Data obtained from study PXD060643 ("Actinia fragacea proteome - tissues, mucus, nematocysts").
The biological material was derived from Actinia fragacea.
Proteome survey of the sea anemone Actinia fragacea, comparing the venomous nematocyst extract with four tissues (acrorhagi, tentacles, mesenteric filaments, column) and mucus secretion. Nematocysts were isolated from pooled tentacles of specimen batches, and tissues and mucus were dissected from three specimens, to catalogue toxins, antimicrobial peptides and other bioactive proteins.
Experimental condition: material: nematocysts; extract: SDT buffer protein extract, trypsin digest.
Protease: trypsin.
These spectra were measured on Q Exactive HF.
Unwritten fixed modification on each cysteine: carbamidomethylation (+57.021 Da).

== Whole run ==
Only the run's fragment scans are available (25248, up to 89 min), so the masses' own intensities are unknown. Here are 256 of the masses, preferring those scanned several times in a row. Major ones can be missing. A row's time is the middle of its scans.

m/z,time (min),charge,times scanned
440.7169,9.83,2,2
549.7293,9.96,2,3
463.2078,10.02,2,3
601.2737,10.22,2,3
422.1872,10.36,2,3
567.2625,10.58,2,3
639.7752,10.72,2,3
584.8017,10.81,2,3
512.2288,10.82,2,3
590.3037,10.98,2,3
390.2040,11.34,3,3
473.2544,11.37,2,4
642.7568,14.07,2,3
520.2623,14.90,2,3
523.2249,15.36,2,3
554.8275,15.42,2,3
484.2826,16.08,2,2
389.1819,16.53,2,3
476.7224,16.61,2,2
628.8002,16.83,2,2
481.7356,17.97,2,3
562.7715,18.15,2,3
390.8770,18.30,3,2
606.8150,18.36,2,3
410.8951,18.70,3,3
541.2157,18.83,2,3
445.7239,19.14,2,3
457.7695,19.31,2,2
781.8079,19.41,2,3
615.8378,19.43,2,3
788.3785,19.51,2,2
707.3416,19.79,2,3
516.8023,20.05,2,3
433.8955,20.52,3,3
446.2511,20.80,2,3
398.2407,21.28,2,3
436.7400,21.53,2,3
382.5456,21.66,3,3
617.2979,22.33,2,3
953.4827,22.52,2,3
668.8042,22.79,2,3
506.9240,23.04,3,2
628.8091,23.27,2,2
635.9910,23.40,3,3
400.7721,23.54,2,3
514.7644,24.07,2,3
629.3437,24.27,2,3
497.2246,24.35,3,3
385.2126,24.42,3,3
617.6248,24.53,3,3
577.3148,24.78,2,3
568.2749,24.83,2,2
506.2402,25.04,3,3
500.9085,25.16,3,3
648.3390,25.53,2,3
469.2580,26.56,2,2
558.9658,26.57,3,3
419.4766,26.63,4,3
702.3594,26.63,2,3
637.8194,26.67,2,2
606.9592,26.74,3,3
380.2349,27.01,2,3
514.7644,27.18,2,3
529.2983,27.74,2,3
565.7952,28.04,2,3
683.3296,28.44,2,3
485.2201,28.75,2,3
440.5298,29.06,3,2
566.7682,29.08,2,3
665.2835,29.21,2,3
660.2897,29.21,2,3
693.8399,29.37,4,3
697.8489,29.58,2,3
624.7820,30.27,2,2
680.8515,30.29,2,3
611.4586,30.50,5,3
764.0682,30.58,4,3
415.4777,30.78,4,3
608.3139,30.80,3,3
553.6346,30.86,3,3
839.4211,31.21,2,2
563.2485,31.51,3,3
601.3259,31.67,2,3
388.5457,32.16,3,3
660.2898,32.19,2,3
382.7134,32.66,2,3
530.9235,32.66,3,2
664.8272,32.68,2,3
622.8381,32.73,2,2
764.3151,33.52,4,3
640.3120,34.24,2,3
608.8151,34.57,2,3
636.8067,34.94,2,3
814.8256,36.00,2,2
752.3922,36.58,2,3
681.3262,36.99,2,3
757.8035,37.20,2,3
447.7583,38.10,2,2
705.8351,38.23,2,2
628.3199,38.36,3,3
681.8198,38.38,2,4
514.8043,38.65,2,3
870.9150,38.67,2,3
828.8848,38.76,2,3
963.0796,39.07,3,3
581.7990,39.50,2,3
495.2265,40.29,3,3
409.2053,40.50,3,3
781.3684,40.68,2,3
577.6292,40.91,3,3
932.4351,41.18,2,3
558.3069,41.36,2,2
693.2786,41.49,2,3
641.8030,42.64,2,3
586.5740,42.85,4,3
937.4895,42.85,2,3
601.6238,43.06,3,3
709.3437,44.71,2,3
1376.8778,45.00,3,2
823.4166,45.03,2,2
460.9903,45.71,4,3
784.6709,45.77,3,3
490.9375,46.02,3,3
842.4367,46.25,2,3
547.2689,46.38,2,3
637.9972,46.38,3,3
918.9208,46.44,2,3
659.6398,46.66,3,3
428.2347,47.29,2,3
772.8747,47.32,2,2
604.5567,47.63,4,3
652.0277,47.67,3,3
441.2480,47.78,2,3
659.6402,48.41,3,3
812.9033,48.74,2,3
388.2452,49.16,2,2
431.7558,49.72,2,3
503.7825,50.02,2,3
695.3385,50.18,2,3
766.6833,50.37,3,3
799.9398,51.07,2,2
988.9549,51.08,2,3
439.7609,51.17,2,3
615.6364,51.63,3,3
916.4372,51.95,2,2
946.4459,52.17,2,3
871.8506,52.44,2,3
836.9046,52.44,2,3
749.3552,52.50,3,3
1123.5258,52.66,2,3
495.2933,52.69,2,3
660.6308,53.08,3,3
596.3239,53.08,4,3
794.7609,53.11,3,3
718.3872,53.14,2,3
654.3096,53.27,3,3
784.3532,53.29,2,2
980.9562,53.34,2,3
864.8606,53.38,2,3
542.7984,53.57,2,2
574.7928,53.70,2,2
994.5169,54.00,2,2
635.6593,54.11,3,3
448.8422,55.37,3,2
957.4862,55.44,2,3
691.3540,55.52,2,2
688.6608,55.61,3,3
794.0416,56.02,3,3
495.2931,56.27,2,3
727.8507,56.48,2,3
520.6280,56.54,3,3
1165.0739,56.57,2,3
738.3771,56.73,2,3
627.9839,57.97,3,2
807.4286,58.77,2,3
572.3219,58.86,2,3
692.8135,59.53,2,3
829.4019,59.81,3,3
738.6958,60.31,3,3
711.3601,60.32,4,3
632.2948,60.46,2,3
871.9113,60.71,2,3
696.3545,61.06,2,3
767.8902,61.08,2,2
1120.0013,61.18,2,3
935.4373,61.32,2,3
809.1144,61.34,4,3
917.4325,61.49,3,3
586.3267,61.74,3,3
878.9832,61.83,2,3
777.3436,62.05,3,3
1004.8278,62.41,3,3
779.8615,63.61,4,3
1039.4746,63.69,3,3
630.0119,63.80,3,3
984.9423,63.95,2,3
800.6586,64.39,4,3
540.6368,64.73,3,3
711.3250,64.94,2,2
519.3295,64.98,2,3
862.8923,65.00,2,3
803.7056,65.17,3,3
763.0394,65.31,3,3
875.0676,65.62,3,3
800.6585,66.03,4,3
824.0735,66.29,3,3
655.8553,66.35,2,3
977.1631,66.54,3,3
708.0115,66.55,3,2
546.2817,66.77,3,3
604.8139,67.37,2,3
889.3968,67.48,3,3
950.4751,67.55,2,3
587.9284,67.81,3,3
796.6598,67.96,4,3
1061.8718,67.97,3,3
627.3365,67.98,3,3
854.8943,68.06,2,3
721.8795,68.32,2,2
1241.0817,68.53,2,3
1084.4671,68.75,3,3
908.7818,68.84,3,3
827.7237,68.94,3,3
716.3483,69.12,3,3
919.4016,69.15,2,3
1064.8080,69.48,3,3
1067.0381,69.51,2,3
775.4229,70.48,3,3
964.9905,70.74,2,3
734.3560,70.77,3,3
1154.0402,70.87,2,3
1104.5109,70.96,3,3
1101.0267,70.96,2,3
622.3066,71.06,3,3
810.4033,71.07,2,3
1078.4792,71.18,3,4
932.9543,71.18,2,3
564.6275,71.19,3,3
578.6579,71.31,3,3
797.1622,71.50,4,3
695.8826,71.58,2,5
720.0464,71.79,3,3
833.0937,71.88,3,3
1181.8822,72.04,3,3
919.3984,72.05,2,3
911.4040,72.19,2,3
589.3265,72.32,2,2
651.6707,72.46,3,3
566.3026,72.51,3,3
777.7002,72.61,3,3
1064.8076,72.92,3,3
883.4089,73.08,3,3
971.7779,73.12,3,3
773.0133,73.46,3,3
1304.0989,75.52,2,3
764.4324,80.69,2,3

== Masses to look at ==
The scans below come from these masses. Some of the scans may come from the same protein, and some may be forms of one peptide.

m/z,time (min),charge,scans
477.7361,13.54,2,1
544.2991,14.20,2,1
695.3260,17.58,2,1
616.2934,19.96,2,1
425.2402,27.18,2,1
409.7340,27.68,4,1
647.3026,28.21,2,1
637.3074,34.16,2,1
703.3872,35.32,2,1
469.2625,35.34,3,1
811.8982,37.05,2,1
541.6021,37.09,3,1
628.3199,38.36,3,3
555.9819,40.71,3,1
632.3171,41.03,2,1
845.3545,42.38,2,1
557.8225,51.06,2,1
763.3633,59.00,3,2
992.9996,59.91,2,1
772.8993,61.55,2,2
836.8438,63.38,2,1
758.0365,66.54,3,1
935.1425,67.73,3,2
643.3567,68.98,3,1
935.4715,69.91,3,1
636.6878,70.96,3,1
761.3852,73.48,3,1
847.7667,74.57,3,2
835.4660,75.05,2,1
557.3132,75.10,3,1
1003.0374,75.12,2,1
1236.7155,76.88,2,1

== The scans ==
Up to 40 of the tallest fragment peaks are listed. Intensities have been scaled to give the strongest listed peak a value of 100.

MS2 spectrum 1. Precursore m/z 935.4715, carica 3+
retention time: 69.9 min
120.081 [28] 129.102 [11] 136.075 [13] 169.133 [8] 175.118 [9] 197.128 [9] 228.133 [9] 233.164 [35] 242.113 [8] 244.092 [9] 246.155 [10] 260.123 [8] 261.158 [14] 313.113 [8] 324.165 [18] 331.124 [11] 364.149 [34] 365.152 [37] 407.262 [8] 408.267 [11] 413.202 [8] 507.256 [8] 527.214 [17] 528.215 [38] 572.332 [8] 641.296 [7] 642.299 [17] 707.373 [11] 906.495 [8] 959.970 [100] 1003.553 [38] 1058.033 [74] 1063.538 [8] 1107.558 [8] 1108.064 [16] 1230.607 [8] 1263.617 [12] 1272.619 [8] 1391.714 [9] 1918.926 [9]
Best match: FLSN(deam)GAVPVPSIDDKAELQDSISCLK (confidence 85%); alternatively anything else (confidence 15%)
What each peak is: 120.081 (imm F) | 129.102 (y1-H2O+) | 169.133 (VP-CO internal) | 197.128 (VP internal) | 228.133 (GAV internal) | 233.164 (a2+) | 244.092 (QD internal) | 261.158 (b2+) | 313.113 (QDS-H2O internal) | 331.124 (QDS internal) | 413.202 (PSID internal) | 507.256 (y4+) | 707.373 (y6+) | 959.970 (y17++) | 1058.033 (y19++) | 1063.538 (y9+) | 1107.558 (y20++) | 1108.064 (y20++ iso1) | 1263.617 (y11+) | 1272.619 (y24++) | 1391.714 (y12+) | 1918.926 (y17+)

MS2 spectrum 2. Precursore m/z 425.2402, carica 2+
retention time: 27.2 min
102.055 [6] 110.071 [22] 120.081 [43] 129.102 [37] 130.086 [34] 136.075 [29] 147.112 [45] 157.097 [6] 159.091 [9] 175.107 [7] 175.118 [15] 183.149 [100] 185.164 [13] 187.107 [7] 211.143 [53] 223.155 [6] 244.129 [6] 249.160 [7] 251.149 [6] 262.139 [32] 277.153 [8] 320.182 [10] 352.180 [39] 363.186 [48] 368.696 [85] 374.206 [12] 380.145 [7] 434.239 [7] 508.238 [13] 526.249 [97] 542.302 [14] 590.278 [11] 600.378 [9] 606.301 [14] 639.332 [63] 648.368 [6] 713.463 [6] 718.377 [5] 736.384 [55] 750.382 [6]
Best match: LPIYTDK (confidence 99%)
What each peak is: 129.102 (y1-H2O+) | 130.086 (y1-NH3+) | 136.075 (imm Y) | 147.112 (y1+) | 183.149 (a2+) | 211.143 (b2+) | 244.129 (y2-H2O+) | 249.160 (IY-CO internal) | 262.139 (y2+) | 277.153 (IY internal) | 363.186 (y3+) | 368.696 (y6++) | 374.206 (PIY internal) | 380.145 (YTD internal) | 508.238 (y4-H2O+) | 526.249 (y4+) | 590.278 (PIYTD internal) | 639.332 (y5+) | 718.377 (y6-H2O+) | 736.384 (y6+)

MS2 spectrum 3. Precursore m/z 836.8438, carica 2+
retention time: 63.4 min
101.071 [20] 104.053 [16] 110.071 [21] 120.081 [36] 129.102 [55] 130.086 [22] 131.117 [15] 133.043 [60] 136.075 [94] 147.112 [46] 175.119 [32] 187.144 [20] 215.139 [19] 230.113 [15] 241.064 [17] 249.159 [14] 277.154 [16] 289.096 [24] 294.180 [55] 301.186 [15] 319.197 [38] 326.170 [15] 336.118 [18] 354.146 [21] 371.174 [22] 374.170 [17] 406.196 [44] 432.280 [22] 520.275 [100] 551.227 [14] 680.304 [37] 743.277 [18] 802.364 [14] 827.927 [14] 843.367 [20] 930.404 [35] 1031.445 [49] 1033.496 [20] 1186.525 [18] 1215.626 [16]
Best match: CPLCQ(-nh3)TSYCPEFK (confidence 70%); alternatively anything else (confidence 30%)
What each peak is: 120.081 (imm F) | 129.102 (y1-H2O+) | 130.086 (y1-NH3+) | 133.043 (a1+) | 136.075 (imm Y) | 147.112 (y1+) | 277.154 (y2-NH3+) | 294.180 (y2+) | 371.174 (b3+) | 374.170 (PEF internal) | 406.196 (y3-NH3+) | 520.275 (y4+) | 680.304 (y5+) | 743.277 (b6+) | 843.367 (y6+) | 930.404 (y7+) | 1031.445 (y8+)

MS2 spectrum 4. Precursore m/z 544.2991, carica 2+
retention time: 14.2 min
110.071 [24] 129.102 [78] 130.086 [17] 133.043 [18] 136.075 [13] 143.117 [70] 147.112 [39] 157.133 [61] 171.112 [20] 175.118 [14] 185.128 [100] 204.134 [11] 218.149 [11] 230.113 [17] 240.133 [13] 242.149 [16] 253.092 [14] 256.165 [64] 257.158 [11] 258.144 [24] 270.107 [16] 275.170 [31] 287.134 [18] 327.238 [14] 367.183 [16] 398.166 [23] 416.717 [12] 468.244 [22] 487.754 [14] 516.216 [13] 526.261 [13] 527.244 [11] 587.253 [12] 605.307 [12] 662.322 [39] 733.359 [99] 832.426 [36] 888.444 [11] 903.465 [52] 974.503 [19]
Best match: LAAVAGHSYAK (confidence 99%)
What each peak is: 110.071 (imm H) | 129.102 (y1-H2O+) | 130.086 (y1-NH3+) | 136.075 (imm Y) | 143.117 (AV-CO internal) | 147.112 (y1+) | 157.133 (a2+) | 171.112 (AV internal) | 185.128 (b2+) | 218.149 (y2+) | 242.149 (AAV internal) | 256.165 (b3+) | 367.183 (y7++) | 416.717 (y8++) | 468.244 (y4+) | 487.754 (y10++) | 605.307 (y5+) | 662.322 (y6+) | 733.359 (y7+) | 832.426 (y8+) | 903.465 (y9+) | 974.503 (y10+)

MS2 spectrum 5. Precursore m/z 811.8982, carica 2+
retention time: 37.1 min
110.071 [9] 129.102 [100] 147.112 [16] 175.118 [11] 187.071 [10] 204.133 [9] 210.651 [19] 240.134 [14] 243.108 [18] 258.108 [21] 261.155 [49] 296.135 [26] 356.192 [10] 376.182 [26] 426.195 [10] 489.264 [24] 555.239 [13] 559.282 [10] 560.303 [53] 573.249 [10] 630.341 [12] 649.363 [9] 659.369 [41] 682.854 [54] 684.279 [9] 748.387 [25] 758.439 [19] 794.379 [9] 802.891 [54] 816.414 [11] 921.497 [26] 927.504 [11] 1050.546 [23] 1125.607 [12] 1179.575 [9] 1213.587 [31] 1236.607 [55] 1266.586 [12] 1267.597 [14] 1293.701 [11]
Best match: EEKGEEYVVALDGGK (confidence 99%)
What each peak is: 129.102 (y1-H2O+) | 147.112 (y1+) | 187.071 (GE internal) | 204.133 (y2+) | 261.155 (y3+) | 376.182 (y4+) | 426.195 (b4-H2O+) | 489.264 (y5+) | 555.239 (b5-H2O+) | 560.303 (y6+) | 573.249 (b5+) | 659.369 (y7+) | 682.854 (y13++) | 684.279 (b6-H2O+) | 758.439 (y8+) | 802.891 (prec-H2O++) | 921.497 (y9+) | 1050.546 (y10+) | 1179.575 (y11+) | 1236.607 (y12+)
Probable second peptide in the scan: NQLTGEYGTVPDTAR/2 at m/z 811.39, with 175.118 (y1+) | 243.108 (b2+) | 356.192 (b3+) | 559.282 (y5+) | 816.414 (y8+) | 1266.586 (y12+)

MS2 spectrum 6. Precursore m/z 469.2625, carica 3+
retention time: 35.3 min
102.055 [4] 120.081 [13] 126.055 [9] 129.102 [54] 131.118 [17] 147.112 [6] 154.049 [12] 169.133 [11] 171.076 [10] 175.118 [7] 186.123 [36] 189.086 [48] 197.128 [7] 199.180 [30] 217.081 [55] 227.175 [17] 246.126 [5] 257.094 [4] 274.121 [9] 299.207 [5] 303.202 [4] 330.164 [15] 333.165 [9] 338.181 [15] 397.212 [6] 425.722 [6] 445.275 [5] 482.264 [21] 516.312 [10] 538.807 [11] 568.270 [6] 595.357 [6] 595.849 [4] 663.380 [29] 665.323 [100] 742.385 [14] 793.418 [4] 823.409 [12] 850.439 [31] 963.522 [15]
Best match: SELLLGKPTEYR (confidence 99%)
What each peak is: 102.055 (imm E) | 175.118 (y1+) | 186.123 (GK internal) | 189.086 (a2+) | 199.180 (LL-CO internal) | 217.081 (b2+) | 227.175 (LL internal) | 299.207 (LGK internal) | 330.164 (b3+) | 333.165 (y5++) | 338.181 (y2+) | 397.212 (y6++) | 425.722 (y7++) | 482.264 (y8++) | 538.807 (y9++) | 568.270 (y4+) | 665.323 (y5+) | 793.418 (y6+) | 850.439 (y7+) | 963.522 (y8+)

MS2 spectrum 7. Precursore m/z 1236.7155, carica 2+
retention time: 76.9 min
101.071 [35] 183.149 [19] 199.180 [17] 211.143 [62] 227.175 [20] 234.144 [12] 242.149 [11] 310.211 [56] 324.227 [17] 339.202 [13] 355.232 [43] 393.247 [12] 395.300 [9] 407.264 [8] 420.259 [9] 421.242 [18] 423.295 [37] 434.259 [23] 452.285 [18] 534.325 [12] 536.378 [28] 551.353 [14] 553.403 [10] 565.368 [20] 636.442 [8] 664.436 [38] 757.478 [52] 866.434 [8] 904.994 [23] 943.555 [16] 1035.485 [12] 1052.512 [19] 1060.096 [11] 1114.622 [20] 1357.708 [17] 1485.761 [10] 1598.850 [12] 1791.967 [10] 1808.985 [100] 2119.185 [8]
Best match: LLQPLVPILQNEGNWPLLTVSK (confidence 99%)
What each peak is: 101.071 (imm Q) | 183.149 (PL-CO internal) | 199.180 (a2+) | 211.143 (PL internal) | 227.175 (b2+) | 234.144 (y2+) | 242.149 (LQ internal) | 310.211 (PLV internal) | 324.227 (PIL internal) | 339.202 (LQP internal) | 355.232 (b3+) | 407.264 (PLVP internal) | 423.295 (LVPI internal) | 434.259 (y4+) | 452.285 (b4+) | 565.368 (b5+) | 636.442 (a6+) | 664.436 (b6+) | 757.478 (y7+) | 904.994 (y16++) | 943.555 (y8+) | 1114.622 (y10+) | 1357.708 (y12+) | 1485.761 (y13+) | 1598.850 (y14+) | 1791.967 (y16-NH3+) | 1808.985 (y16+)

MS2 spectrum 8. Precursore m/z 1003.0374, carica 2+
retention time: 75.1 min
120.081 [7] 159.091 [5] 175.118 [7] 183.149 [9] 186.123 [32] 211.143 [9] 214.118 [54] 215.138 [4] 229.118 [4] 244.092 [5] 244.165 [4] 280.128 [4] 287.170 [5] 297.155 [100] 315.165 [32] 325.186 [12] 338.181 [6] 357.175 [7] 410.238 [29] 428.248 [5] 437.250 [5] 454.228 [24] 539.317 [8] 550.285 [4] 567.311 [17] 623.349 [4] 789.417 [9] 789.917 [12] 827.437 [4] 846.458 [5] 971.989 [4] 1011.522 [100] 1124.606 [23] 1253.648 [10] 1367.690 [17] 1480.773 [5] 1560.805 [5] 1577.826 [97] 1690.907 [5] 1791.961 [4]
Best match: NVTLPLNELPSGFSVVYR (confidence 99%)
What each peak is: 120.081 (imm F) | 175.118 (y1+) | 183.149 (LP-CO internal) | 186.123 (a2+) | 211.143 (LP internal) | 214.118 (b2+) | 215.138 (TL internal) | 244.092 (NE internal) | 287.170 (a3+) | 297.155 (b3-H2O+) | 315.165 (b3+) | 325.186 (PLN internal) | 338.181 (y2+) | 357.175 (LNE internal) | 410.238 (b4-H2O+) | 428.248 (b4+) | 437.250 (y3+) | 454.228 (PLNE internal) | 567.311 (PLNEL internal) | 623.349 (y5+) | 789.417 (y14++) | 789.917 (y14++ iso1) | 827.437 (y7+) | 1011.522 (y9+) | 1124.606 (y10+) | 1253.648 (y11+) | 1367.690 (y12+) | 1480.773 (y13+) | 1560.805 (y14-NH3+) | 1577.826 (y14+) | 1690.907 (y15+) | 1791.961 (y16+)

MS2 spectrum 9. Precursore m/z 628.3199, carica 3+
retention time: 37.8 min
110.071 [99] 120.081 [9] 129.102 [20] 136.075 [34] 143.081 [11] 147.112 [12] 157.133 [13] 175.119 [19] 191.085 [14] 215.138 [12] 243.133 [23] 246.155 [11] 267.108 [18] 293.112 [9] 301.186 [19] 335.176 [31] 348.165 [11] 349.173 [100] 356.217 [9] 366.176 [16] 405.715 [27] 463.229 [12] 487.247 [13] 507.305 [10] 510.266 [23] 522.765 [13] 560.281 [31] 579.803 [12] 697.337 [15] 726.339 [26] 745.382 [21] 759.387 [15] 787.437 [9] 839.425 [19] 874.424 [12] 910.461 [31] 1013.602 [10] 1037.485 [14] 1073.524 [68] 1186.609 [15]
Best match: HEVPPHIYAITDTAYR (confidence 99%)
What each peak is: 110.071 (imm H) | 136.075 (imm Y) | 175.119 (y1+) | 215.138 (IT internal) | 267.108 (b2+) | 348.165 (b3-H2O+) | 349.173 (b6++) | 366.176 (b3+) | 405.715 (b7++) | 463.229 (b4+) | 487.247 (b8++) | 510.266 (y4+) | 522.765 (b9++) | 560.281 (b5+) | 697.337 (b6+) | 726.339 (y6+) | 759.387 (y13++) | 839.425 (y7+) | 910.461 (y8+) | 1073.524 (y9+) | 1186.609 (y10+)

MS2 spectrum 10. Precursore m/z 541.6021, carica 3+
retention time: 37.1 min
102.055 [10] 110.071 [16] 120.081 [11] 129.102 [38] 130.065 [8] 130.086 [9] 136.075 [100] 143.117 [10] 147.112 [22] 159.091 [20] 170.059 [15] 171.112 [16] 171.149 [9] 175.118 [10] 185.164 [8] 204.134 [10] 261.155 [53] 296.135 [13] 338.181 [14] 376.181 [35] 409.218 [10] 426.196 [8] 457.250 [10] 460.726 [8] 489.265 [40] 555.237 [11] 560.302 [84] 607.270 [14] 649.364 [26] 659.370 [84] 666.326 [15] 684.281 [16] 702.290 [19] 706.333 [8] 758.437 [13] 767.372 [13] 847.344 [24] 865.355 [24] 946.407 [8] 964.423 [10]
The same neutral mass as scan 5, in a different charge state and at about the same time. Shared peaks include scan 5's y1+, y2+, y3+, y4+, y5+, y6+, y7+ and y8+.
Best match: EEKGEEYVVALDGGK (confidence 99%)
What each peak is: 102.055 (a1+) | 129.102 (y1-H2O+) | 130.086 (y1-NH3+) | 136.075 (imm Y) | 143.117 (VA-CO internal) | 147.112 (y1+) | 171.112 (VA internal) | 204.134 (y2+) | 261.155 (y3+) | 376.181 (y4+) | 426.196 (b4-H2O+) | 489.265 (y5+) | 555.237 (b5-H2O+) | 560.302 (y6+) | 659.370 (y7+) | 684.281 (b6-H2O+) | 702.290 (b6+) | 758.437 (y8+) | 847.344 (b7-H2O+) | 865.355 (b7+) | 946.407 (b8-H2O+) | 964.423 (b8+)

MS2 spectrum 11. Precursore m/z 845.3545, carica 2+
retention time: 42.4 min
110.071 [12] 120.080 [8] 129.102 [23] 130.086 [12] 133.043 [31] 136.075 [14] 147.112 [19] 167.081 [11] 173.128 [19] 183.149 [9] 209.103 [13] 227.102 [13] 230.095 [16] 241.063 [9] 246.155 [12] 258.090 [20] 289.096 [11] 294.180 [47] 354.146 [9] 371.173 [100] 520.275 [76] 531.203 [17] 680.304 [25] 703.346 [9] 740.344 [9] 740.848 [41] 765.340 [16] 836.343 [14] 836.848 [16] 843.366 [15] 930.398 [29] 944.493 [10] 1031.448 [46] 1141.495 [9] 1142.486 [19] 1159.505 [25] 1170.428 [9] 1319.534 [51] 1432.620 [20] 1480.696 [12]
Best match: CPLCQTSYCPEFK (confidence 99%)
What each peak is: 120.080 (imm F) | 129.102 (y1-H2O+) | 130.086 (y1-NH3+) | 133.043 (a1+) | 136.075 (imm Y) | 147.112 (y1+) | 227.102 (PE internal) | 230.095 (a2+) | 258.090 (b2+) | 289.096 (CQ internal) | 294.180 (y2+) | 371.173 (b3+) | 520.275 (y4+) | 531.203 (b4+) | 680.304 (y5+) | 765.340 (y12++) | 836.343 (prec-H2O++) | 836.848 (prec-NH3++) | 843.366 (y6+) | 930.398 (y7+) | 1031.448 (y8+) | 1141.495 (y9-H2O+) | 1142.486 (y9-NH3+) | 1159.505 (y9+) | 1170.428 (b9+) | 1319.534 (y10+) | 1432.620 (y11+)

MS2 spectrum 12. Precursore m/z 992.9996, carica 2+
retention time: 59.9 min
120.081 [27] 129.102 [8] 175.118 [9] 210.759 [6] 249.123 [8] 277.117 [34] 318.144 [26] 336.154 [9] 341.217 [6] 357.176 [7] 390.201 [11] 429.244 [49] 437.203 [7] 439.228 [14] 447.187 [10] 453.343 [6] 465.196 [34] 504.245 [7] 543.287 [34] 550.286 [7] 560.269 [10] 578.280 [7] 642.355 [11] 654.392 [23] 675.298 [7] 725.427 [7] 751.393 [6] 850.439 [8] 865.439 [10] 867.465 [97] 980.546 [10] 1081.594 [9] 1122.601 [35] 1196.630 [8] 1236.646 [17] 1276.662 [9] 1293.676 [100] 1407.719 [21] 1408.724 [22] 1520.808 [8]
Best match: STFELNPDTLPQVNPNAK (confidence 99%)
What each peak is: 120.081 (imm F) | 129.102 (y1-H2O+) | 249.123 (TF internal) | 277.117 (FE internal) | 318.144 (b3-H2O+) | 336.154 (b3+) | 357.176 (ELN internal) | 390.201 (FEL internal) | 429.244 (y4+) | 437.203 (a4+) | 439.228 (PQVN internal) | 447.187 (b4-H2O+) | 465.196 (b4+) | 504.245 (FELN internal) | 543.287 (y5+) | 550.286 (a5+) | 560.269 (b5-H2O+) | 578.280 (b5+) | 642.355 (y6+) | 675.298 (b6-NH3+) | 850.439 (y8-NH3+) | 867.465 (y8+) | 980.546 (y9+) | 1081.594 (y10+) | 1196.630 (y11+) | 1293.676 (y12+) | 1407.719 (y13+) | 1408.724 (y13+ iso1) | 1520.808 (y14+)

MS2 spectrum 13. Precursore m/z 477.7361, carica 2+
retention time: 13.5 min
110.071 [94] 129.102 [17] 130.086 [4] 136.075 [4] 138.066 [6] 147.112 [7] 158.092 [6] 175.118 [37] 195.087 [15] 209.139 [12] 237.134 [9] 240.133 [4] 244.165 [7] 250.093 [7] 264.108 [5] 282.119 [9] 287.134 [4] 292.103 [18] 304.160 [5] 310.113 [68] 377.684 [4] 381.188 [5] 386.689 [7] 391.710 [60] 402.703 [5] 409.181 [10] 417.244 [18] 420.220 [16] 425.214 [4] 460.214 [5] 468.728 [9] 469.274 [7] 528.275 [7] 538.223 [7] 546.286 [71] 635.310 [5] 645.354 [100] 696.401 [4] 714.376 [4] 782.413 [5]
Best match: DGHVELER (confidence 99%)
What each peak is: 110.071 (imm H) | 158.092 (y1-NH3+) | 175.118 (y1+) | 195.087 (GH internal) | 209.139 (HV-CO internal) | 237.134 (HV internal) | 282.119 (a3+) | 287.134 (y2-NH3+) | 292.103 (b3-H2O+) | 304.160 (y2+) | 310.113 (b3+) | 381.188 (a4+) | 391.710 (y6++) | 409.181 (b4+) | 417.244 (y3+) | 420.220 (y7++) | 468.728 (prec-H2O++) | 528.275 (y4-H2O+) | 538.223 (b5+) | 546.286 (y4+) | 645.354 (y5+) | 782.413 (y6+)

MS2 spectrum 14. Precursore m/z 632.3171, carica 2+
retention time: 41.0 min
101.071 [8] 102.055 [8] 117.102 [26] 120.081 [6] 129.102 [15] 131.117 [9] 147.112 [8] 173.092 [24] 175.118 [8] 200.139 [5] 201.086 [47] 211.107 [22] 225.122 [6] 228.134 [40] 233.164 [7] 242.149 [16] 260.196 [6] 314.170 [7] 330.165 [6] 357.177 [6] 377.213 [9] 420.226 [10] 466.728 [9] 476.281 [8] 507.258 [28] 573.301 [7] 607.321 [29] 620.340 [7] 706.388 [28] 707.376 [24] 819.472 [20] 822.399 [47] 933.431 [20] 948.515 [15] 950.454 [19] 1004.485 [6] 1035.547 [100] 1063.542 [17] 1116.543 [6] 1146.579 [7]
Compared with scan 1, the neutral mass is about 1540.77 Da lighter. Recurring here: that scan's y4+, y6+ and y9+.
Best match: AELQDSISCLK (confidence 99%)
What each peak is: 101.071 (imm Q) | 102.055 (imm E) | 129.102 (y1-H2O+) | 147.112 (y1+) | 173.092 (a2+) | 201.086 (b2+) | 260.196 (y2+) | 314.170 (b3+) | 357.177 (LQD internal) | 420.226 (y3+) | 466.728 (y8-H2O++) | 507.258 (y4+) | 620.340 (y5+) | 707.376 (y6+) | 822.399 (y7+) | 933.431 (y8-NH3+) | 950.454 (y8+) | 1063.542 (y9+)
Probable second peptide in the scan: VQSELVMVTTR/2 at m/z 631.84, with 175.118 (y1+) | 228.134 (b2+) | 377.213 (y3+) | 476.281 (y4+) | 607.321 (y5+) | 706.388 (y6+) | 819.472 (y7+) | 948.515 (y8+) | 1035.547 (y9+)

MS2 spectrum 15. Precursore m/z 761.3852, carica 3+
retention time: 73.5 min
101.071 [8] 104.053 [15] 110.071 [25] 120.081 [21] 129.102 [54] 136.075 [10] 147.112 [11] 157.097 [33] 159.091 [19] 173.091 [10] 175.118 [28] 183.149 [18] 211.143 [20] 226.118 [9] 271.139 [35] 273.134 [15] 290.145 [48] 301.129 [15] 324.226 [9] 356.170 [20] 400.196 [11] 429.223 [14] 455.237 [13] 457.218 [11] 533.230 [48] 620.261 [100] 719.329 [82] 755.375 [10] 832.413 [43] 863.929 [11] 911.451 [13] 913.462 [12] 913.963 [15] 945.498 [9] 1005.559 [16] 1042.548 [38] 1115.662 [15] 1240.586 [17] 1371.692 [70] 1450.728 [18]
Best match: GVNWVAFHPTMPLIVSGADDR (confidence 99%)
What each peak is: 104.053 (imm M) | 110.071 (imm H) | 120.081 (imm F) | 129.102 (a2+) | 157.097 (b2+) | 159.091 (imm W) | 175.118 (y1+) | 183.149 (PL-CO internal) | 211.143 (PL internal) | 271.139 (b3+) | 273.134 (NW-CO internal) | 290.145 (y2+) | 301.129 (NW internal) | 324.226 (PLI internal) | 356.170 (AFH internal) | 400.196 (VNW internal) | 429.223 (a4+) | 455.237 (VAFH internal) | 457.218 (b4+) | 533.230 (y5+) | 620.261 (y6+) | 719.329 (y7+) | 755.375 (prec-H2O+++) | 832.413 (y8+) | 863.929 (y16++) | 911.451 (b8+) | 913.462 (y17++) | 913.963 (y17++ iso1) | 945.498 (y9+) | 1042.548 (y10+) | 1240.586 (b11+) | 1371.692 (y13+) | 1450.728 (b13+)

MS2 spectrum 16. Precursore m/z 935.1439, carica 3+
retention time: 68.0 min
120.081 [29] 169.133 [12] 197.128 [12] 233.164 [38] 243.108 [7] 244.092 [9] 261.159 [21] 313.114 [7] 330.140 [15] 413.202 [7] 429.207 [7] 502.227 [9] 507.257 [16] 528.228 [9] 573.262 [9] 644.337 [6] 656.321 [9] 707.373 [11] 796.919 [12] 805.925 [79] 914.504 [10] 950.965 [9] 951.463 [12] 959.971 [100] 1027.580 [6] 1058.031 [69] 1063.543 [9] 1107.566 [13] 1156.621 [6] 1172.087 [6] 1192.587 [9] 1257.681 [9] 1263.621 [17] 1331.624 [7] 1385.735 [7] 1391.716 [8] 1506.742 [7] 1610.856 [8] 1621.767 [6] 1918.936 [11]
Relative to scan 1, this peptide measures about 0.98 Da lighter. Shared peaks include that scan's y6+, y9+, y11+, y12+, y17+, y17++, y19++ and y20++.
Best match: FLSNGAVPVPSIDDKAELQDSISCLK (confidence 90%)
What each peak is: 120.081 (imm F) | 169.133 (VP-CO internal) | 197.128 (VP internal) | 233.164 (a2+) | 243.108 (NGA internal) | 244.092 (QD internal) | 261.159 (b2+) | 330.140 (SNGA internal) | 413.202 (PSID internal) | 502.227 (b5-NH3+) | 507.257 (y4+) | 528.228 (PSIDD internal) | 573.262 (b6-NH3+) | 656.321 (PSIDDK internal) | 707.373 (y6+) | 950.965 (y17-H2O++) | 951.463 (y17-NH3++) | 959.971 (y17++) | 1058.031 (y19++) | 1063.543 (y9+) | 1107.566 (y20++) | 1192.587 (y10+) | 1263.621 (y11+) | 1391.716 (y12+) | 1506.742 (y13+) | 1621.767 (y14+) | 1918.936 (y17+)

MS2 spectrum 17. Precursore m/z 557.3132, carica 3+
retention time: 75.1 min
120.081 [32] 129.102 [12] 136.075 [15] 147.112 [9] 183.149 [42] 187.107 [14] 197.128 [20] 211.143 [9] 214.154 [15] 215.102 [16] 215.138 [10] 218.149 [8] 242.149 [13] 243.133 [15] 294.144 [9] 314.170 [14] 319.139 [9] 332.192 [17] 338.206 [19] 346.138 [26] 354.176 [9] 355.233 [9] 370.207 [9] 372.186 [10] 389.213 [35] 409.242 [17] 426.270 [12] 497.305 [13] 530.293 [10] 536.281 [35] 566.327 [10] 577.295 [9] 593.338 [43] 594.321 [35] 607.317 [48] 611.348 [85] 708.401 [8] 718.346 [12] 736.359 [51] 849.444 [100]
Best match: QLLAANPILEAFGNAK (confidence 99%)
What each peak is: 120.081 (imm F) | 129.102 (y1-H2O+) | 147.112 (y1+) | 183.149 (PI-CO internal) | 211.143 (PI internal) | 214.154 (a2+) | 215.138 (LE-CO internal) | 218.149 (y2+) | 242.149 (b2+) | 243.133 (LE internal) | 314.170 (LEA internal) | 319.139 (FGN internal) | 332.192 (y3+) | 338.206 (b3-NH3+) | 354.176 (AANP internal) | 355.233 (b3+) | 370.207 (LAAN internal) | 372.186 (y4-NH3+) | 389.213 (y4+) | 409.242 (b4-NH3+) | 426.270 (b4+) | 497.305 (b5+) | 530.293 (y10++) | 536.281 (y5+) | 593.338 (b6-H2O+) | 594.321 (b6-NH3+) | 607.317 (y6+) | 611.348 (b6+) | 708.401 (b7+) | 718.346 (y7-H2O+) | 736.359 (y7+) | 849.444 (y8+)

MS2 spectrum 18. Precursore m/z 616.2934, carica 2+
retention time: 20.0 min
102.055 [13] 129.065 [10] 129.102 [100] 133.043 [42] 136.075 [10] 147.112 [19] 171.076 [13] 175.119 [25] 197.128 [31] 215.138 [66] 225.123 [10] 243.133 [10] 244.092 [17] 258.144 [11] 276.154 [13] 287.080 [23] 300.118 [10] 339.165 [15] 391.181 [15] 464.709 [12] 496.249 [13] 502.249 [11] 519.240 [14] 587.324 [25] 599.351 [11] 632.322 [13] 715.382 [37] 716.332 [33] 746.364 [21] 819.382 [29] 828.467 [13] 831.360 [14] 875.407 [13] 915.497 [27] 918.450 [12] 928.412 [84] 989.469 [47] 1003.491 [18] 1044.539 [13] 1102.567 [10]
Best match: EINENLQDEK (confidence 99%)
What each peak is: 102.055 (a1+) | 129.102 (y1-H2O+) | 147.112 (y1+) | 215.138 (a2+) | 225.123 (b2-H2O+) | 243.133 (b2+) | 258.144 (y2-H2O+) | 276.154 (y2+) | 339.165 (b3-H2O+) | 391.181 (y3+) | 519.240 (y4+) | 632.322 (y5+) | 746.364 (y6+) | 875.407 (y7+)

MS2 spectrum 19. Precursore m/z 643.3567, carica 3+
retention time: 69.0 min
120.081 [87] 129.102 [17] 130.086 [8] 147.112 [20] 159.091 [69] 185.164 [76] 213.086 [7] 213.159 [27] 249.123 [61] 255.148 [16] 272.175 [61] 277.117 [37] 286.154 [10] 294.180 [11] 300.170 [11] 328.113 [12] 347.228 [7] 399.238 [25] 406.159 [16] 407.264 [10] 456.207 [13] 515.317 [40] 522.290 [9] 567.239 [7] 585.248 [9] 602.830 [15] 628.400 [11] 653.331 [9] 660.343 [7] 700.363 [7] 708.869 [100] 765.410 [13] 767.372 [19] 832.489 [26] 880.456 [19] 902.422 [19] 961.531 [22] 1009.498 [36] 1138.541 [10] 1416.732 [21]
Best match: LVWIPDDKEGFLPASIK (confidence 99%)
What each peak is: 120.081 (imm F) | 129.102 (y1-H2O+) | 130.086 (y1-NH3+) | 147.112 (y1+) | 159.091 (imm W) | 185.164 (a2+) | 213.086 (PD internal) | 213.159 (b2+) | 272.175 (WI-CO internal) | 286.154 (VW internal) | 300.170 (WI internal) | 328.113 (PDD internal) | 347.228 (y3+) | 399.238 (b3+) | 456.207 (PDDK internal) | 515.317 (y5+) | 585.248 (PDDKE internal) | 602.830 (y11++) | 628.400 (y6+) | 660.343 (y12++) | 708.869 (y13++) | 765.410 (y14++) | 832.489 (y8+) | 961.531 (y9+) | 1416.732 (y13+)
Probable second peptide in the scan: FEELNMDLFK/2 at m/z 643.31, with 277.117 (b2+) | 294.180 (y2+) | 406.159 (b3+) | 407.264 (y3+) | 522.290 (y4+) | 653.331 (y5+) | 767.372 (y6+) | 880.456 (y7+) | 1009.498 (y8+) | 1138.541 (y9+)

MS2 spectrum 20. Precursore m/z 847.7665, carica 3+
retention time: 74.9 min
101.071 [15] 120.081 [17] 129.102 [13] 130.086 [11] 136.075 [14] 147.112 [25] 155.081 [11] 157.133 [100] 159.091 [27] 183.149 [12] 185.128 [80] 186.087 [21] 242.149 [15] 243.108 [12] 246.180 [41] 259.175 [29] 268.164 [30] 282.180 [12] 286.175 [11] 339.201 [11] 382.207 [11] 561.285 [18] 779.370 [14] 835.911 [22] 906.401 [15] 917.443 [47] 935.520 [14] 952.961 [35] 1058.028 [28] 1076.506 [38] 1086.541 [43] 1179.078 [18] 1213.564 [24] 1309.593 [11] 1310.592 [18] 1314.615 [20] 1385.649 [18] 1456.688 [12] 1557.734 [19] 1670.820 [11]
Best match: ALGQGPLAYLTAATHGLTEDAEDVK (confidence 99%)
What each peak is: 101.071 (imm Q) | 129.102 (y1-H2O+) | 130.086 (y1-NH3+) | 136.075 (imm Y) | 147.112 (y1+) | 155.081 (GP internal) | 157.133 (a2+) | 185.128 (b2+) | 186.087 (GQ internal) | 242.149 (b3+) | 243.108 (GQG internal) | 246.180 (y2+) | 268.164 (GPL internal) | 282.180 (PLA internal) | 286.175 (LTA internal) | 339.201 (GPLA internal) | 561.285 (y5+) | 779.370 (y15++) | 835.911 (y16++) | 906.401 (y8+) | 917.443 (y17++) | 952.961 (y18++) | 1058.028 (y20++) | 1076.506 (y10+) | 1086.541 (y21++) | 1179.078 (y23++) | 1213.564 (y11+) | 1314.615 (y12+) | 1385.649 (y13+) | 1456.688 (y14+) | 1557.734 (y15+) | 1670.820 (y16+)

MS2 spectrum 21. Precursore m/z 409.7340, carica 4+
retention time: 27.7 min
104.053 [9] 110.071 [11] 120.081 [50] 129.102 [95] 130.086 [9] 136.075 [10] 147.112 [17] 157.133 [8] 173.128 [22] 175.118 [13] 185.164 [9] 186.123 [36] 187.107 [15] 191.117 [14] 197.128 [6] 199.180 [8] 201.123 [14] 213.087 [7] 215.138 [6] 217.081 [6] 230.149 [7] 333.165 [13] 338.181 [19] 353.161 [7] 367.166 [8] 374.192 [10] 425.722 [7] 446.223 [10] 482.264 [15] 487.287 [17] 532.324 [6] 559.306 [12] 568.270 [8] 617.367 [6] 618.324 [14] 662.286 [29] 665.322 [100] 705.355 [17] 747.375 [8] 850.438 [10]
Best match: TKSELLLGKPTEYR as its M+1 isotope (confidence 99%)
What each peak is: 136.075 (imm Y) | 175.118 (y1+) | 230.149 (b2+) | 333.165 (y5++) | 338.181 (y2+) | 425.722 (y7++) | 446.223 (b4+) | 482.264 (y8++) | 559.306 (b5+) | 568.270 (y4+) | 665.322 (y5+) | 850.438 (y7+)

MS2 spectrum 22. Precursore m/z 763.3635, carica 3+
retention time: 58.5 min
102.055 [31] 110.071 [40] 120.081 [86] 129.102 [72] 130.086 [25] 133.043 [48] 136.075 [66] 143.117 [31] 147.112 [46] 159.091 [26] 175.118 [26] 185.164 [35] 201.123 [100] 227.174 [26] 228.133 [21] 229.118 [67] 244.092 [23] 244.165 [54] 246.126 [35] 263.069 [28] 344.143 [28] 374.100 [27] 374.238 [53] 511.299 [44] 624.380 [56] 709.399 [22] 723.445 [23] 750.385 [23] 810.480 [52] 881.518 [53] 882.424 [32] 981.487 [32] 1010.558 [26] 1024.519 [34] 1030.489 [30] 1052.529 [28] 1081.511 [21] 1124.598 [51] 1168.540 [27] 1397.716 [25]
Best match: VEDM(ox)ADLTCLNEASVLHNLK (confidence 90%)
What each peak is: 102.055 (imm E) | 110.071 (imm H) | 129.102 (y1-H2O+) | 130.086 (y1-NH3+) | 133.043 (imm C(cam)) | 147.112 (y1+) | 201.123 (a2+) | 228.133 (LN internal) | 229.118 (b2+) | 244.092 (NE internal) | 263.069 (DM(ox) internal) | 344.143 (b3+) | 374.238 (y3+) | 511.299 (y4+) | 624.380 (y5+) | 723.445 (y6+) | 810.480 (y7+) | 881.518 (y8+) | 1010.558 (y9+) | 1030.489 (y18++) | 1124.598 (y10+) | 1397.716 (y12+)

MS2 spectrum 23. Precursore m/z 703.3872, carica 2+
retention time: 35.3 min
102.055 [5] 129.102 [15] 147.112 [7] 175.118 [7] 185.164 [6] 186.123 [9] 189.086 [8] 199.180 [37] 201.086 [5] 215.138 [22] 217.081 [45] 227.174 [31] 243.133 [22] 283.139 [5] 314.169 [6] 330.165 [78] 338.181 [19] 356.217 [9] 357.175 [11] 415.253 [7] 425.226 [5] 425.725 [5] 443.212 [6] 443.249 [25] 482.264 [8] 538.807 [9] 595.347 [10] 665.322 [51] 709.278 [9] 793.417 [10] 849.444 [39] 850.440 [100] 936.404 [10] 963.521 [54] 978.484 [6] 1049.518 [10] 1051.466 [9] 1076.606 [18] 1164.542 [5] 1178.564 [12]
The same neutral mass as scan 6, in a different charge state and at about the same time. Recurring here: that scan's y2+, y5+, y6+, y7+, y7++, y8+, y8++ and y9++.
Best match: SELLLGKPTEYR (confidence 99%)
What each peak is: 102.055 (imm E) | 175.118 (y1+) | 186.123 (GK internal) | 189.086 (a2+) | 215.138 (EL-CO internal) | 217.081 (b2+) | 243.133 (EL internal) | 330.165 (b3+) | 338.181 (y2+) | 415.253 (a4+) | 425.725 (y7++) | 443.249 (b4+) | 482.264 (y8++) | 538.807 (y9++) | 595.347 (y10++) | 665.322 (y5+) | 793.417 (y6+) | 850.440 (y7+) | 963.521 (y8+) | 1076.606 (y9+)
Probable second peptide in the scan: ILEAEPANSVAYK/2 at m/z 702.87, with 147.112 (y1+) | 227.174 (b2+) | 356.217 (b3+) | 849.444 (y8+) | 978.484 (y9+) | 1049.518 (y10+) | 1178.564 (y11+)

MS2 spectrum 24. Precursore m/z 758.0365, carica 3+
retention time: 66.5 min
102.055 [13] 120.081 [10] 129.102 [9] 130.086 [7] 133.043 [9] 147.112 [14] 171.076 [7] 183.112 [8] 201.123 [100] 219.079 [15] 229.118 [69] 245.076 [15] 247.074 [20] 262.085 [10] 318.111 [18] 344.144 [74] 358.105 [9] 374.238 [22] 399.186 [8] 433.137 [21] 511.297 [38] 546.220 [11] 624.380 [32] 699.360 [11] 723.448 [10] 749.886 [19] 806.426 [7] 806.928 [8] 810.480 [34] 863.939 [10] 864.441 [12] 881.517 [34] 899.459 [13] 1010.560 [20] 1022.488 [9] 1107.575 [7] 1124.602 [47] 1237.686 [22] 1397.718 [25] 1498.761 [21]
Against scan 22, the neutral mass is about 15.98 Da lighter. Recurring here: scan 22's y4+, y5+, y6+, y7+, y8+, y9+, y10+ and y12+. Moved by the same mass, divided by the ion's charge: scan 22's y18++ to 1022.488.
Best match: VEDMADLTCLNEASVLHNLK (confidence 99%)
What each peak is: 102.055 (imm E) | 129.102 (y1-H2O+) | 130.086 (y1-NH3+) | 133.043 (imm C(cam)) | 147.112 (y1+) | 201.123 (a2+) | 219.079 (DM-CO internal) | 229.118 (b2+) | 245.076 (ED internal) | 247.074 (DM internal) | 262.085 (TC internal) | 318.111 (DMA internal) | 344.144 (b3+) | 374.238 (y3+) | 433.137 (DMAD internal) | 511.297 (y4+) | 546.220 (b5+) | 624.380 (y5+) | 699.360 (y12++) | 723.448 (y6+) | 749.886 (y13++) | 806.426 (y14++) | 806.928 (y14++ iso1) | 810.480 (y7+) | 863.939 (y15++) | 864.441 (y15++ iso1) | 881.517 (y8+) | 899.459 (y16++) | 1010.560 (y9+) | 1022.488 (y18++) | 1107.575 (y10-NH3+) | 1124.602 (y10+) | 1237.686 (y11+) | 1397.718 (y12+) | 1498.761 (y13+)

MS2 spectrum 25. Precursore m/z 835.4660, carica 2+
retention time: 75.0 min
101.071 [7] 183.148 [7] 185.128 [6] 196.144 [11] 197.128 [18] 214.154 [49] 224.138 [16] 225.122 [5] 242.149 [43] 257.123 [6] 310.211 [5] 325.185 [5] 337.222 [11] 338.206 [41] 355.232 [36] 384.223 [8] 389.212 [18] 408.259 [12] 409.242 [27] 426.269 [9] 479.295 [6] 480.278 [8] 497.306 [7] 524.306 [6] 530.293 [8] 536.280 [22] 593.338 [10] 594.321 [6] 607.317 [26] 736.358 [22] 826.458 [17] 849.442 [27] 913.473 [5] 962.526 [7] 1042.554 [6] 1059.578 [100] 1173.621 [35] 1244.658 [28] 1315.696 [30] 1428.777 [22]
The same neutral mass as scan 17, at another charge and at about the same time. The peaks in common include scan 17's b4+, b5+, y4+, y5+, y6+, y7+, y8+ and y10++.
Best match: QLLAANPILEAFGNAK (confidence 99%)
What each peak is: 101.071 (a1+) | 185.128 (LA internal) | 214.154 (a2+) | 224.138 (b2-H2O+) | 225.122 (b2-NH3+) | 242.149 (b2+) | 257.123 (AAN internal) | 325.185 (NPI internal) | 337.222 (b3-H2O+) | 338.206 (b3-NH3+) | 355.232 (b3+) | 389.212 (y4+) | 408.259 (b4-H2O+) | 409.242 (b4-NH3+) | 426.269 (b4+) | 479.295 (b5-H2O+) | 480.278 (b5-NH3+) | 497.306 (b5+) | 524.306 (PILEA internal) | 530.293 (y10++) | 536.280 (y5+) | 593.338 (b6-H2O+) | 594.321 (b6-NH3+) | 607.317 (y6+) | 736.358 (y7+) | 826.458 (prec-H2O++) | 849.442 (y8+) | 962.526 (y9+) | 1042.554 (y10-NH3+) | 1059.578 (y10+) | 1173.621 (y11+) | 1244.658 (y12+) | 1315.696 (y13+) | 1428.777 (y14+)

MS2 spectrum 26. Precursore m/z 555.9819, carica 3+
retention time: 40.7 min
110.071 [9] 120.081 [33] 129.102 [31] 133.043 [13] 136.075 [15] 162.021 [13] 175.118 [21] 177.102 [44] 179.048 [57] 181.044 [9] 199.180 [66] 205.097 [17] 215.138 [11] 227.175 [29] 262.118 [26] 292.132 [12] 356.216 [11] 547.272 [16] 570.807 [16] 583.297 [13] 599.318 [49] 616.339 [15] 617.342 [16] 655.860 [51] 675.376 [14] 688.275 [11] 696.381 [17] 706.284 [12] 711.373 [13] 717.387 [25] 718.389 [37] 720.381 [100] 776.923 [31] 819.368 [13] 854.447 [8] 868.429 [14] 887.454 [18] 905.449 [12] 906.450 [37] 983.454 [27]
Best match: LLELGPRPDVATQTR (confidence 99%)
What each peak is: 175.118 (y1+) | 199.180 (a2+) | 227.175 (b2+) | 356.216 (b3+) | 570.807 (y10++) | 599.318 (y11++) | 655.860 (y12++) | 675.376 (y6+) | 711.373 (y13-H2O++) | 720.381 (y13++) | 776.923 (y14++) | 887.454 (y8+)
Probable second peptide in the scan: GFGMTAELQR/2 at m/z 555.28, with 205.097 (b2+) | 262.118 (b3+) | 616.339 (y5+) | 717.387 (y6+) | 905.449 (y8+)

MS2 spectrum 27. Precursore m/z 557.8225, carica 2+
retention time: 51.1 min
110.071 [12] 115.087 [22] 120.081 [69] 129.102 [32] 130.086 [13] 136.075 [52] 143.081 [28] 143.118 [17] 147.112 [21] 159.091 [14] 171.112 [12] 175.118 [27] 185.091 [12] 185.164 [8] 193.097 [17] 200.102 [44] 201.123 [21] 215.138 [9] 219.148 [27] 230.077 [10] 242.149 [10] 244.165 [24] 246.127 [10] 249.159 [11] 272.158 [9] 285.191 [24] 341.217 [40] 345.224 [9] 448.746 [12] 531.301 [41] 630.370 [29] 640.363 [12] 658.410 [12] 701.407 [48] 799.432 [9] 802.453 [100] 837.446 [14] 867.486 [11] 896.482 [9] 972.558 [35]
Best match: AAGLTAVWVAR (confidence 99%)
What each peak is: 115.087 (a2+) | 143.081 (b2+) | 143.118 (GL-CO internal) | 159.091 (imm W) | 171.112 (GL internal) | 175.118 (y1+) | 200.102 (b3+) | 215.138 (LT internal) | 242.149 (AGL internal) | 272.158 (GLT internal) | 345.224 (y3+) | 531.301 (y4+) | 630.370 (y5+) | 701.407 (y6+) | 802.453 (y7+) | 972.558 (y9+)

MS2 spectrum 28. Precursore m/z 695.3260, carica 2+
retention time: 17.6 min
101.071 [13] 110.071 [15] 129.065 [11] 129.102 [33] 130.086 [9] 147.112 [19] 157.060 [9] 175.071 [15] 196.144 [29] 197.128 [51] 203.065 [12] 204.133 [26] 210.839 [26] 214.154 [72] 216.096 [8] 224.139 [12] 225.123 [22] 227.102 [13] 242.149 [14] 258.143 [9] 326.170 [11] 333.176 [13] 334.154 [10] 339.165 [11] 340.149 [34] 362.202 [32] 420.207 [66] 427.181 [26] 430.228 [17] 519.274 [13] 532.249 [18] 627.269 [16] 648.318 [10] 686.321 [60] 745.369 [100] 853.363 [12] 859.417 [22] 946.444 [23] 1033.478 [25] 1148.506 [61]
Best match: QIDSSNPEVSEGK (confidence 99%)
What each peak is: 101.071 (a1+) | 129.102 (y1-H2O+) | 130.086 (y1-NH3+) | 147.112 (y1+) | 157.060 (SS-H2O internal) | 175.071 (SS internal) | 203.065 (DS internal) | 204.133 (y2+) | 214.154 (a2+) | 224.139 (b2-H2O+) | 225.123 (b2-NH3+) | 227.102 (PE internal) | 242.149 (b2+) | 326.170 (PEV internal) | 333.176 (y3+) | 339.165 (b3-H2O+) | 340.149 (b3-NH3+) | 420.207 (y4+) | 427.181 (b4-NH3+) | 519.274 (y5+) | 627.269 (b6-H2O+) | 648.318 (y6+) | 686.321 (prec-H2O++) | 745.369 (y7+) | 853.363 (b8-H2O+) | 859.417 (y8+) | 946.444 (y9+) | 1033.478 (y10+) | 1148.506 (y11+)

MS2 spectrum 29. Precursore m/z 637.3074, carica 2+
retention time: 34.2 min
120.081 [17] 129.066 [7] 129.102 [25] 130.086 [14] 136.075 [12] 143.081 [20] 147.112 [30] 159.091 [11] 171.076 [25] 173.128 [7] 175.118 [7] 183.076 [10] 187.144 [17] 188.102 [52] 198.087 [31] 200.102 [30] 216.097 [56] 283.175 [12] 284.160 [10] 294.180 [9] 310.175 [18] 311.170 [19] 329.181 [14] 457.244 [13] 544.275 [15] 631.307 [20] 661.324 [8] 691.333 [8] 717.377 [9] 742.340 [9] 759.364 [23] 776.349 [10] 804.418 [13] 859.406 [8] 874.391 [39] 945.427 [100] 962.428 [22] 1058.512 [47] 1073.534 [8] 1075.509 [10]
Best match: NTLADQSSFYK (confidence 99%)
What each peak is: 120.081 (imm F) | 129.102 (y1-H2O+) | 130.086 (y1-NH3+) | 136.075 (imm Y) | 147.112 (y1+) | 188.102 (a2+) | 198.087 (b2-H2O+) | 216.097 (b2+) | 310.175 (y2+) | 311.170 (b3-H2O+) | 329.181 (b3+) | 457.244 (y3+) | 544.275 (y4+) | 631.307 (y5+) | 742.340 (y6-NH3+) | 759.364 (y6+) | 874.391 (y7+) | 945.427 (y8+) | 1058.512 (y9+)

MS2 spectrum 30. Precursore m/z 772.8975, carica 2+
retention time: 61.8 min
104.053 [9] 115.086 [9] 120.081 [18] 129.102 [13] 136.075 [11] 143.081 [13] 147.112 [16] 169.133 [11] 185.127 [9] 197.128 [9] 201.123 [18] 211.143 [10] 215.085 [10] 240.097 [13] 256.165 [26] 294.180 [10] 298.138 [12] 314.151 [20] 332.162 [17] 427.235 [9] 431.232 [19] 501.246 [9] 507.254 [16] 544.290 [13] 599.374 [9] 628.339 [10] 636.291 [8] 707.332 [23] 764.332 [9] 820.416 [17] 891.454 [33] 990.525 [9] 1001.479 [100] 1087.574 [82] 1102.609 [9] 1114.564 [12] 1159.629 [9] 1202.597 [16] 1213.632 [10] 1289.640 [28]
Best match: AAISDPVALAEWSSK (confidence 90%)
What each peak is: 115.086 (a2+) | 129.102 (y1-H2O+) | 143.081 (b2+) | 147.112 (y1+) | 169.133 (PV-CO internal) | 185.127 (AI internal) | 197.128 (PV internal) | 201.123 (IS internal) | 256.165 (b3+) | 507.254 (y4+) | 544.290 (y10++) | 636.291 (y5+) | 707.332 (y6+) | 820.416 (y7+) | 891.454 (y8+) | 990.525 (y9+) | 1087.574 (y10+) | 1202.597 (y11+) | 1289.640 (y12+)

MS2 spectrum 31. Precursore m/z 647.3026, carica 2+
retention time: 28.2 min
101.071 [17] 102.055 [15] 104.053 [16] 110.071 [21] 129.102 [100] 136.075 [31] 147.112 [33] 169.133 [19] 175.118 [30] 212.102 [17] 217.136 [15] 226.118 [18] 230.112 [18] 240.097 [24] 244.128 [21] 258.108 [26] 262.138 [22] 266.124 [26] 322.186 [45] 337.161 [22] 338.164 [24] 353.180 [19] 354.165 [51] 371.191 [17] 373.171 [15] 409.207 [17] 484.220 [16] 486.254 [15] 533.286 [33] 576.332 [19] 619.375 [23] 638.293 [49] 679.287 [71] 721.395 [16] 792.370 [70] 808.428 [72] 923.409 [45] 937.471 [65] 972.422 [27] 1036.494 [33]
Best match: QELMLSNSEDK (confidence 99%)
What each peak is: 101.071 (a1+) | 102.055 (imm E) | 104.053 (imm M) | 129.102 (y1-H2O+) | 147.112 (y1+) | 230.112 (a2+) | 240.097 (b2-H2O+) | 244.128 (y2-H2O+) | 258.108 (b2+) | 262.138 (y2+) | 353.180 (b3-H2O+) | 354.165 (b3-NH3+) | 371.191 (b3+) | 373.171 (y3-H2O+) | 484.220 (b4-H2O+) | 638.293 (prec-H2O++) | 679.287 (y6+) | 792.370 (y7+) | 923.409 (y8+) | 1036.494 (y9+)

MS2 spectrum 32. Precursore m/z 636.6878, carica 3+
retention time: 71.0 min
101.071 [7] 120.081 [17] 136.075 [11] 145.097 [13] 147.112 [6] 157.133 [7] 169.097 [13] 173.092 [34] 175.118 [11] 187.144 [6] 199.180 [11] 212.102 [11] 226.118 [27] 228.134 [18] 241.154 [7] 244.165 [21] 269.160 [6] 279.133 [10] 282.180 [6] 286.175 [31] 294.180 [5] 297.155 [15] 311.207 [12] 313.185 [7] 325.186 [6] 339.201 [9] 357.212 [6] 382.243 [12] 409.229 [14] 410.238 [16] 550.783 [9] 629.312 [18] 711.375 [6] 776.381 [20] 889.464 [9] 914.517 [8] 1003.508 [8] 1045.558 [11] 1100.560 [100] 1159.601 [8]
Best match: TAIIAGPALPNLFGYPHR (confidence 98%)
What each peak is: 120.081 (imm F) | 136.075 (imm Y) | 145.097 (a2+) | 169.097 (PA internal) | 173.092 (b2+) | 175.118 (y1+) | 212.102 (PN internal) | 226.118 (AGP internal) | 228.134 (NL internal) | 282.180 (PAL internal) | 286.175 (b3+) | 297.155 (AGPA internal) | 325.186 (LPN internal) | 339.201 (IAGP internal) | 409.229 (y3+) | 550.783 (y9++) | 629.312 (y5+) | 776.381 (y6+) | 889.464 (y7+) | 1003.508 (y8+) | 1100.560 (y9+)

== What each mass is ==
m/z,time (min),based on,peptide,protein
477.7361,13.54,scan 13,DGHVELER,Myosin-10-like (A0A6P8J216)
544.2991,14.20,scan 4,LAAVAGHSYAK,Myosin-10-like (A0A6P8J216)
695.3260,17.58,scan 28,QIDSSNPEVSEGK,Coatomer subunit alpha (A0A6P8HXX5)
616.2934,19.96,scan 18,EINENLQDEK,Uncharacterized protein LOC116294391 (A0A6P8HNA2)
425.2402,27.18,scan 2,LPIYTDK,Myosin-10-like (A0A6P8J216)
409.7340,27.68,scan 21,TKSELLLGKPTEYR as its M+1 isotope,Myosin-10-like (A0A6P8J216)
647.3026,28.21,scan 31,QELMLSNSEDK,Coatomer subunit alpha (A0A6P8HXX5)
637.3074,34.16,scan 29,NTLADQSSFYK,Uncharacterized protein LOC116294391 (A0A6P8HNA2)
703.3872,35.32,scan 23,SELLLGKPTEYR,Myosin-10-like (A0A6P8J216)
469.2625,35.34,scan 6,SELLLGKPTEYR,Myosin-10-like (A0A6P8J216)
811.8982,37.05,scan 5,EEKGEEYVVALDGGK,Myosin-10-like (A0A6P8J216)
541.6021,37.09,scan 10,EEKGEEYVVALDGGK,Myosin-10-like (A0A6P8J216)
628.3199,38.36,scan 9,HEVPPHIYAITDTAYR,Myosin-10-like (A0A6P8J216)
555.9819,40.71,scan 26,LLELGPRPDVATQTR,Coatomer subunit alpha (A0A6P8HXX5)
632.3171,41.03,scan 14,AELQDSISCLK,Myosin-10-like (A0A6P8J216)
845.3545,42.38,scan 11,CPLCQTSYCPEFK,Coatomer subunit alpha (A0A6P8HXX5)
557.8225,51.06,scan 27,AAGLTAVWVAR,Coatomer subunit alpha (A0A6P8HXX5)
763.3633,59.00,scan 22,VEDM(ox)ADLTCLNEASVLHNLK,Myosin-10-like (A0A6P8J216)
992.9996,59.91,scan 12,STFELNPDTLPQVNPNAK,Coatomer subunit alpha (A0A6P8HXX5)
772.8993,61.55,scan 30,AAISDPVALAEWSSK,Myosin-10-like (A0A6P8J216)
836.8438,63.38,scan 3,CPLCQ(-nh3)TSYCPEFK (uncertain),"Coatomer subunit alpha (A0A6P8HXX5), if the peptide is right"
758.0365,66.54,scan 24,VEDMADLTCLNEASVLHNLK,Myosin-10-like (A0A6P8J216)
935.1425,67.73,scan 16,FLSNGAVPVPSIDDKAELQDSISCLK,Myosin-10-like (A0A6P8J216)
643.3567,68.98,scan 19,LVWIPDDKEGFLPASIK,Myosin-10-like (A0A6P8J216)
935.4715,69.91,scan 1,FLSN(deam)GAVPVPSIDDKAELQDSISCLK,Myosin-10-like (A0A6P8J216)
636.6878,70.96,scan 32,TAIIAGPALPNLFGYPHR,Coatomer subunit alpha (A0A6P8HXX5)
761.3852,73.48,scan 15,GVNWVAFHPTMPLIVSGADDR,Coatomer subunit alpha (A0A6P8HXX5)
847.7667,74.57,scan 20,ALGQGPLAYLTAATHGLTEDAEDVK,Coatomer subunit alpha (A0A6P8HXX5)
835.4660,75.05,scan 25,QLLAANPILEAFGNAK,Myosin-10-like (A0A6P8J216)
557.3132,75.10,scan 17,QLLAANPILEAFGNAK,Myosin-10-like (A0A6P8J216)
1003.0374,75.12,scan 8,NVTLPLNELPSGFSVVYR,Uncharacterized protein LOC116294391 (A0A6P8HNA2)
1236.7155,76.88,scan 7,LLQPLVPILQNEGNWPLLTVSK,Coatomer subunit alpha (A0A6P8HXX5)

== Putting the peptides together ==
- Scans 1, 2, 4, 5, 6, 9, 10, 13, 14, 16, 17, 19, 21, 22, 23, 24, 25 and 30: 13 peptides of Myosin-10-like (LOC116307794, A0A6P8J216, Actinia tenebrosa). These scans cover residues 13-27, 29-60, 80-99, 124-130, 141-156, 188-198, 206-229 and 292-331 of its 1961 residues.
- Scans 7, 11, 12, 15, 20, 26, 27, 28, 31 and 32: 10 peptides of Coatomer subunit alpha (LOC116294130, A0A6P8HXX5, Actinia tenebrosa). These scans cover residues 209-229, 263-273, 402-414, 416-426, 754-818, 968-985, 1128-1142 and 1185-1197 of its 1224 residues. Scan 3 may belong here too.
- Scans 8, 18 and 29: 3 peptides of Uncharacterized protein LOC116294391 (LOC116294391, A0A6P8HNA2, Actinia tenebrosa). These scans cover residues 333-342, 419-429 and 490-507 of its 606 residues.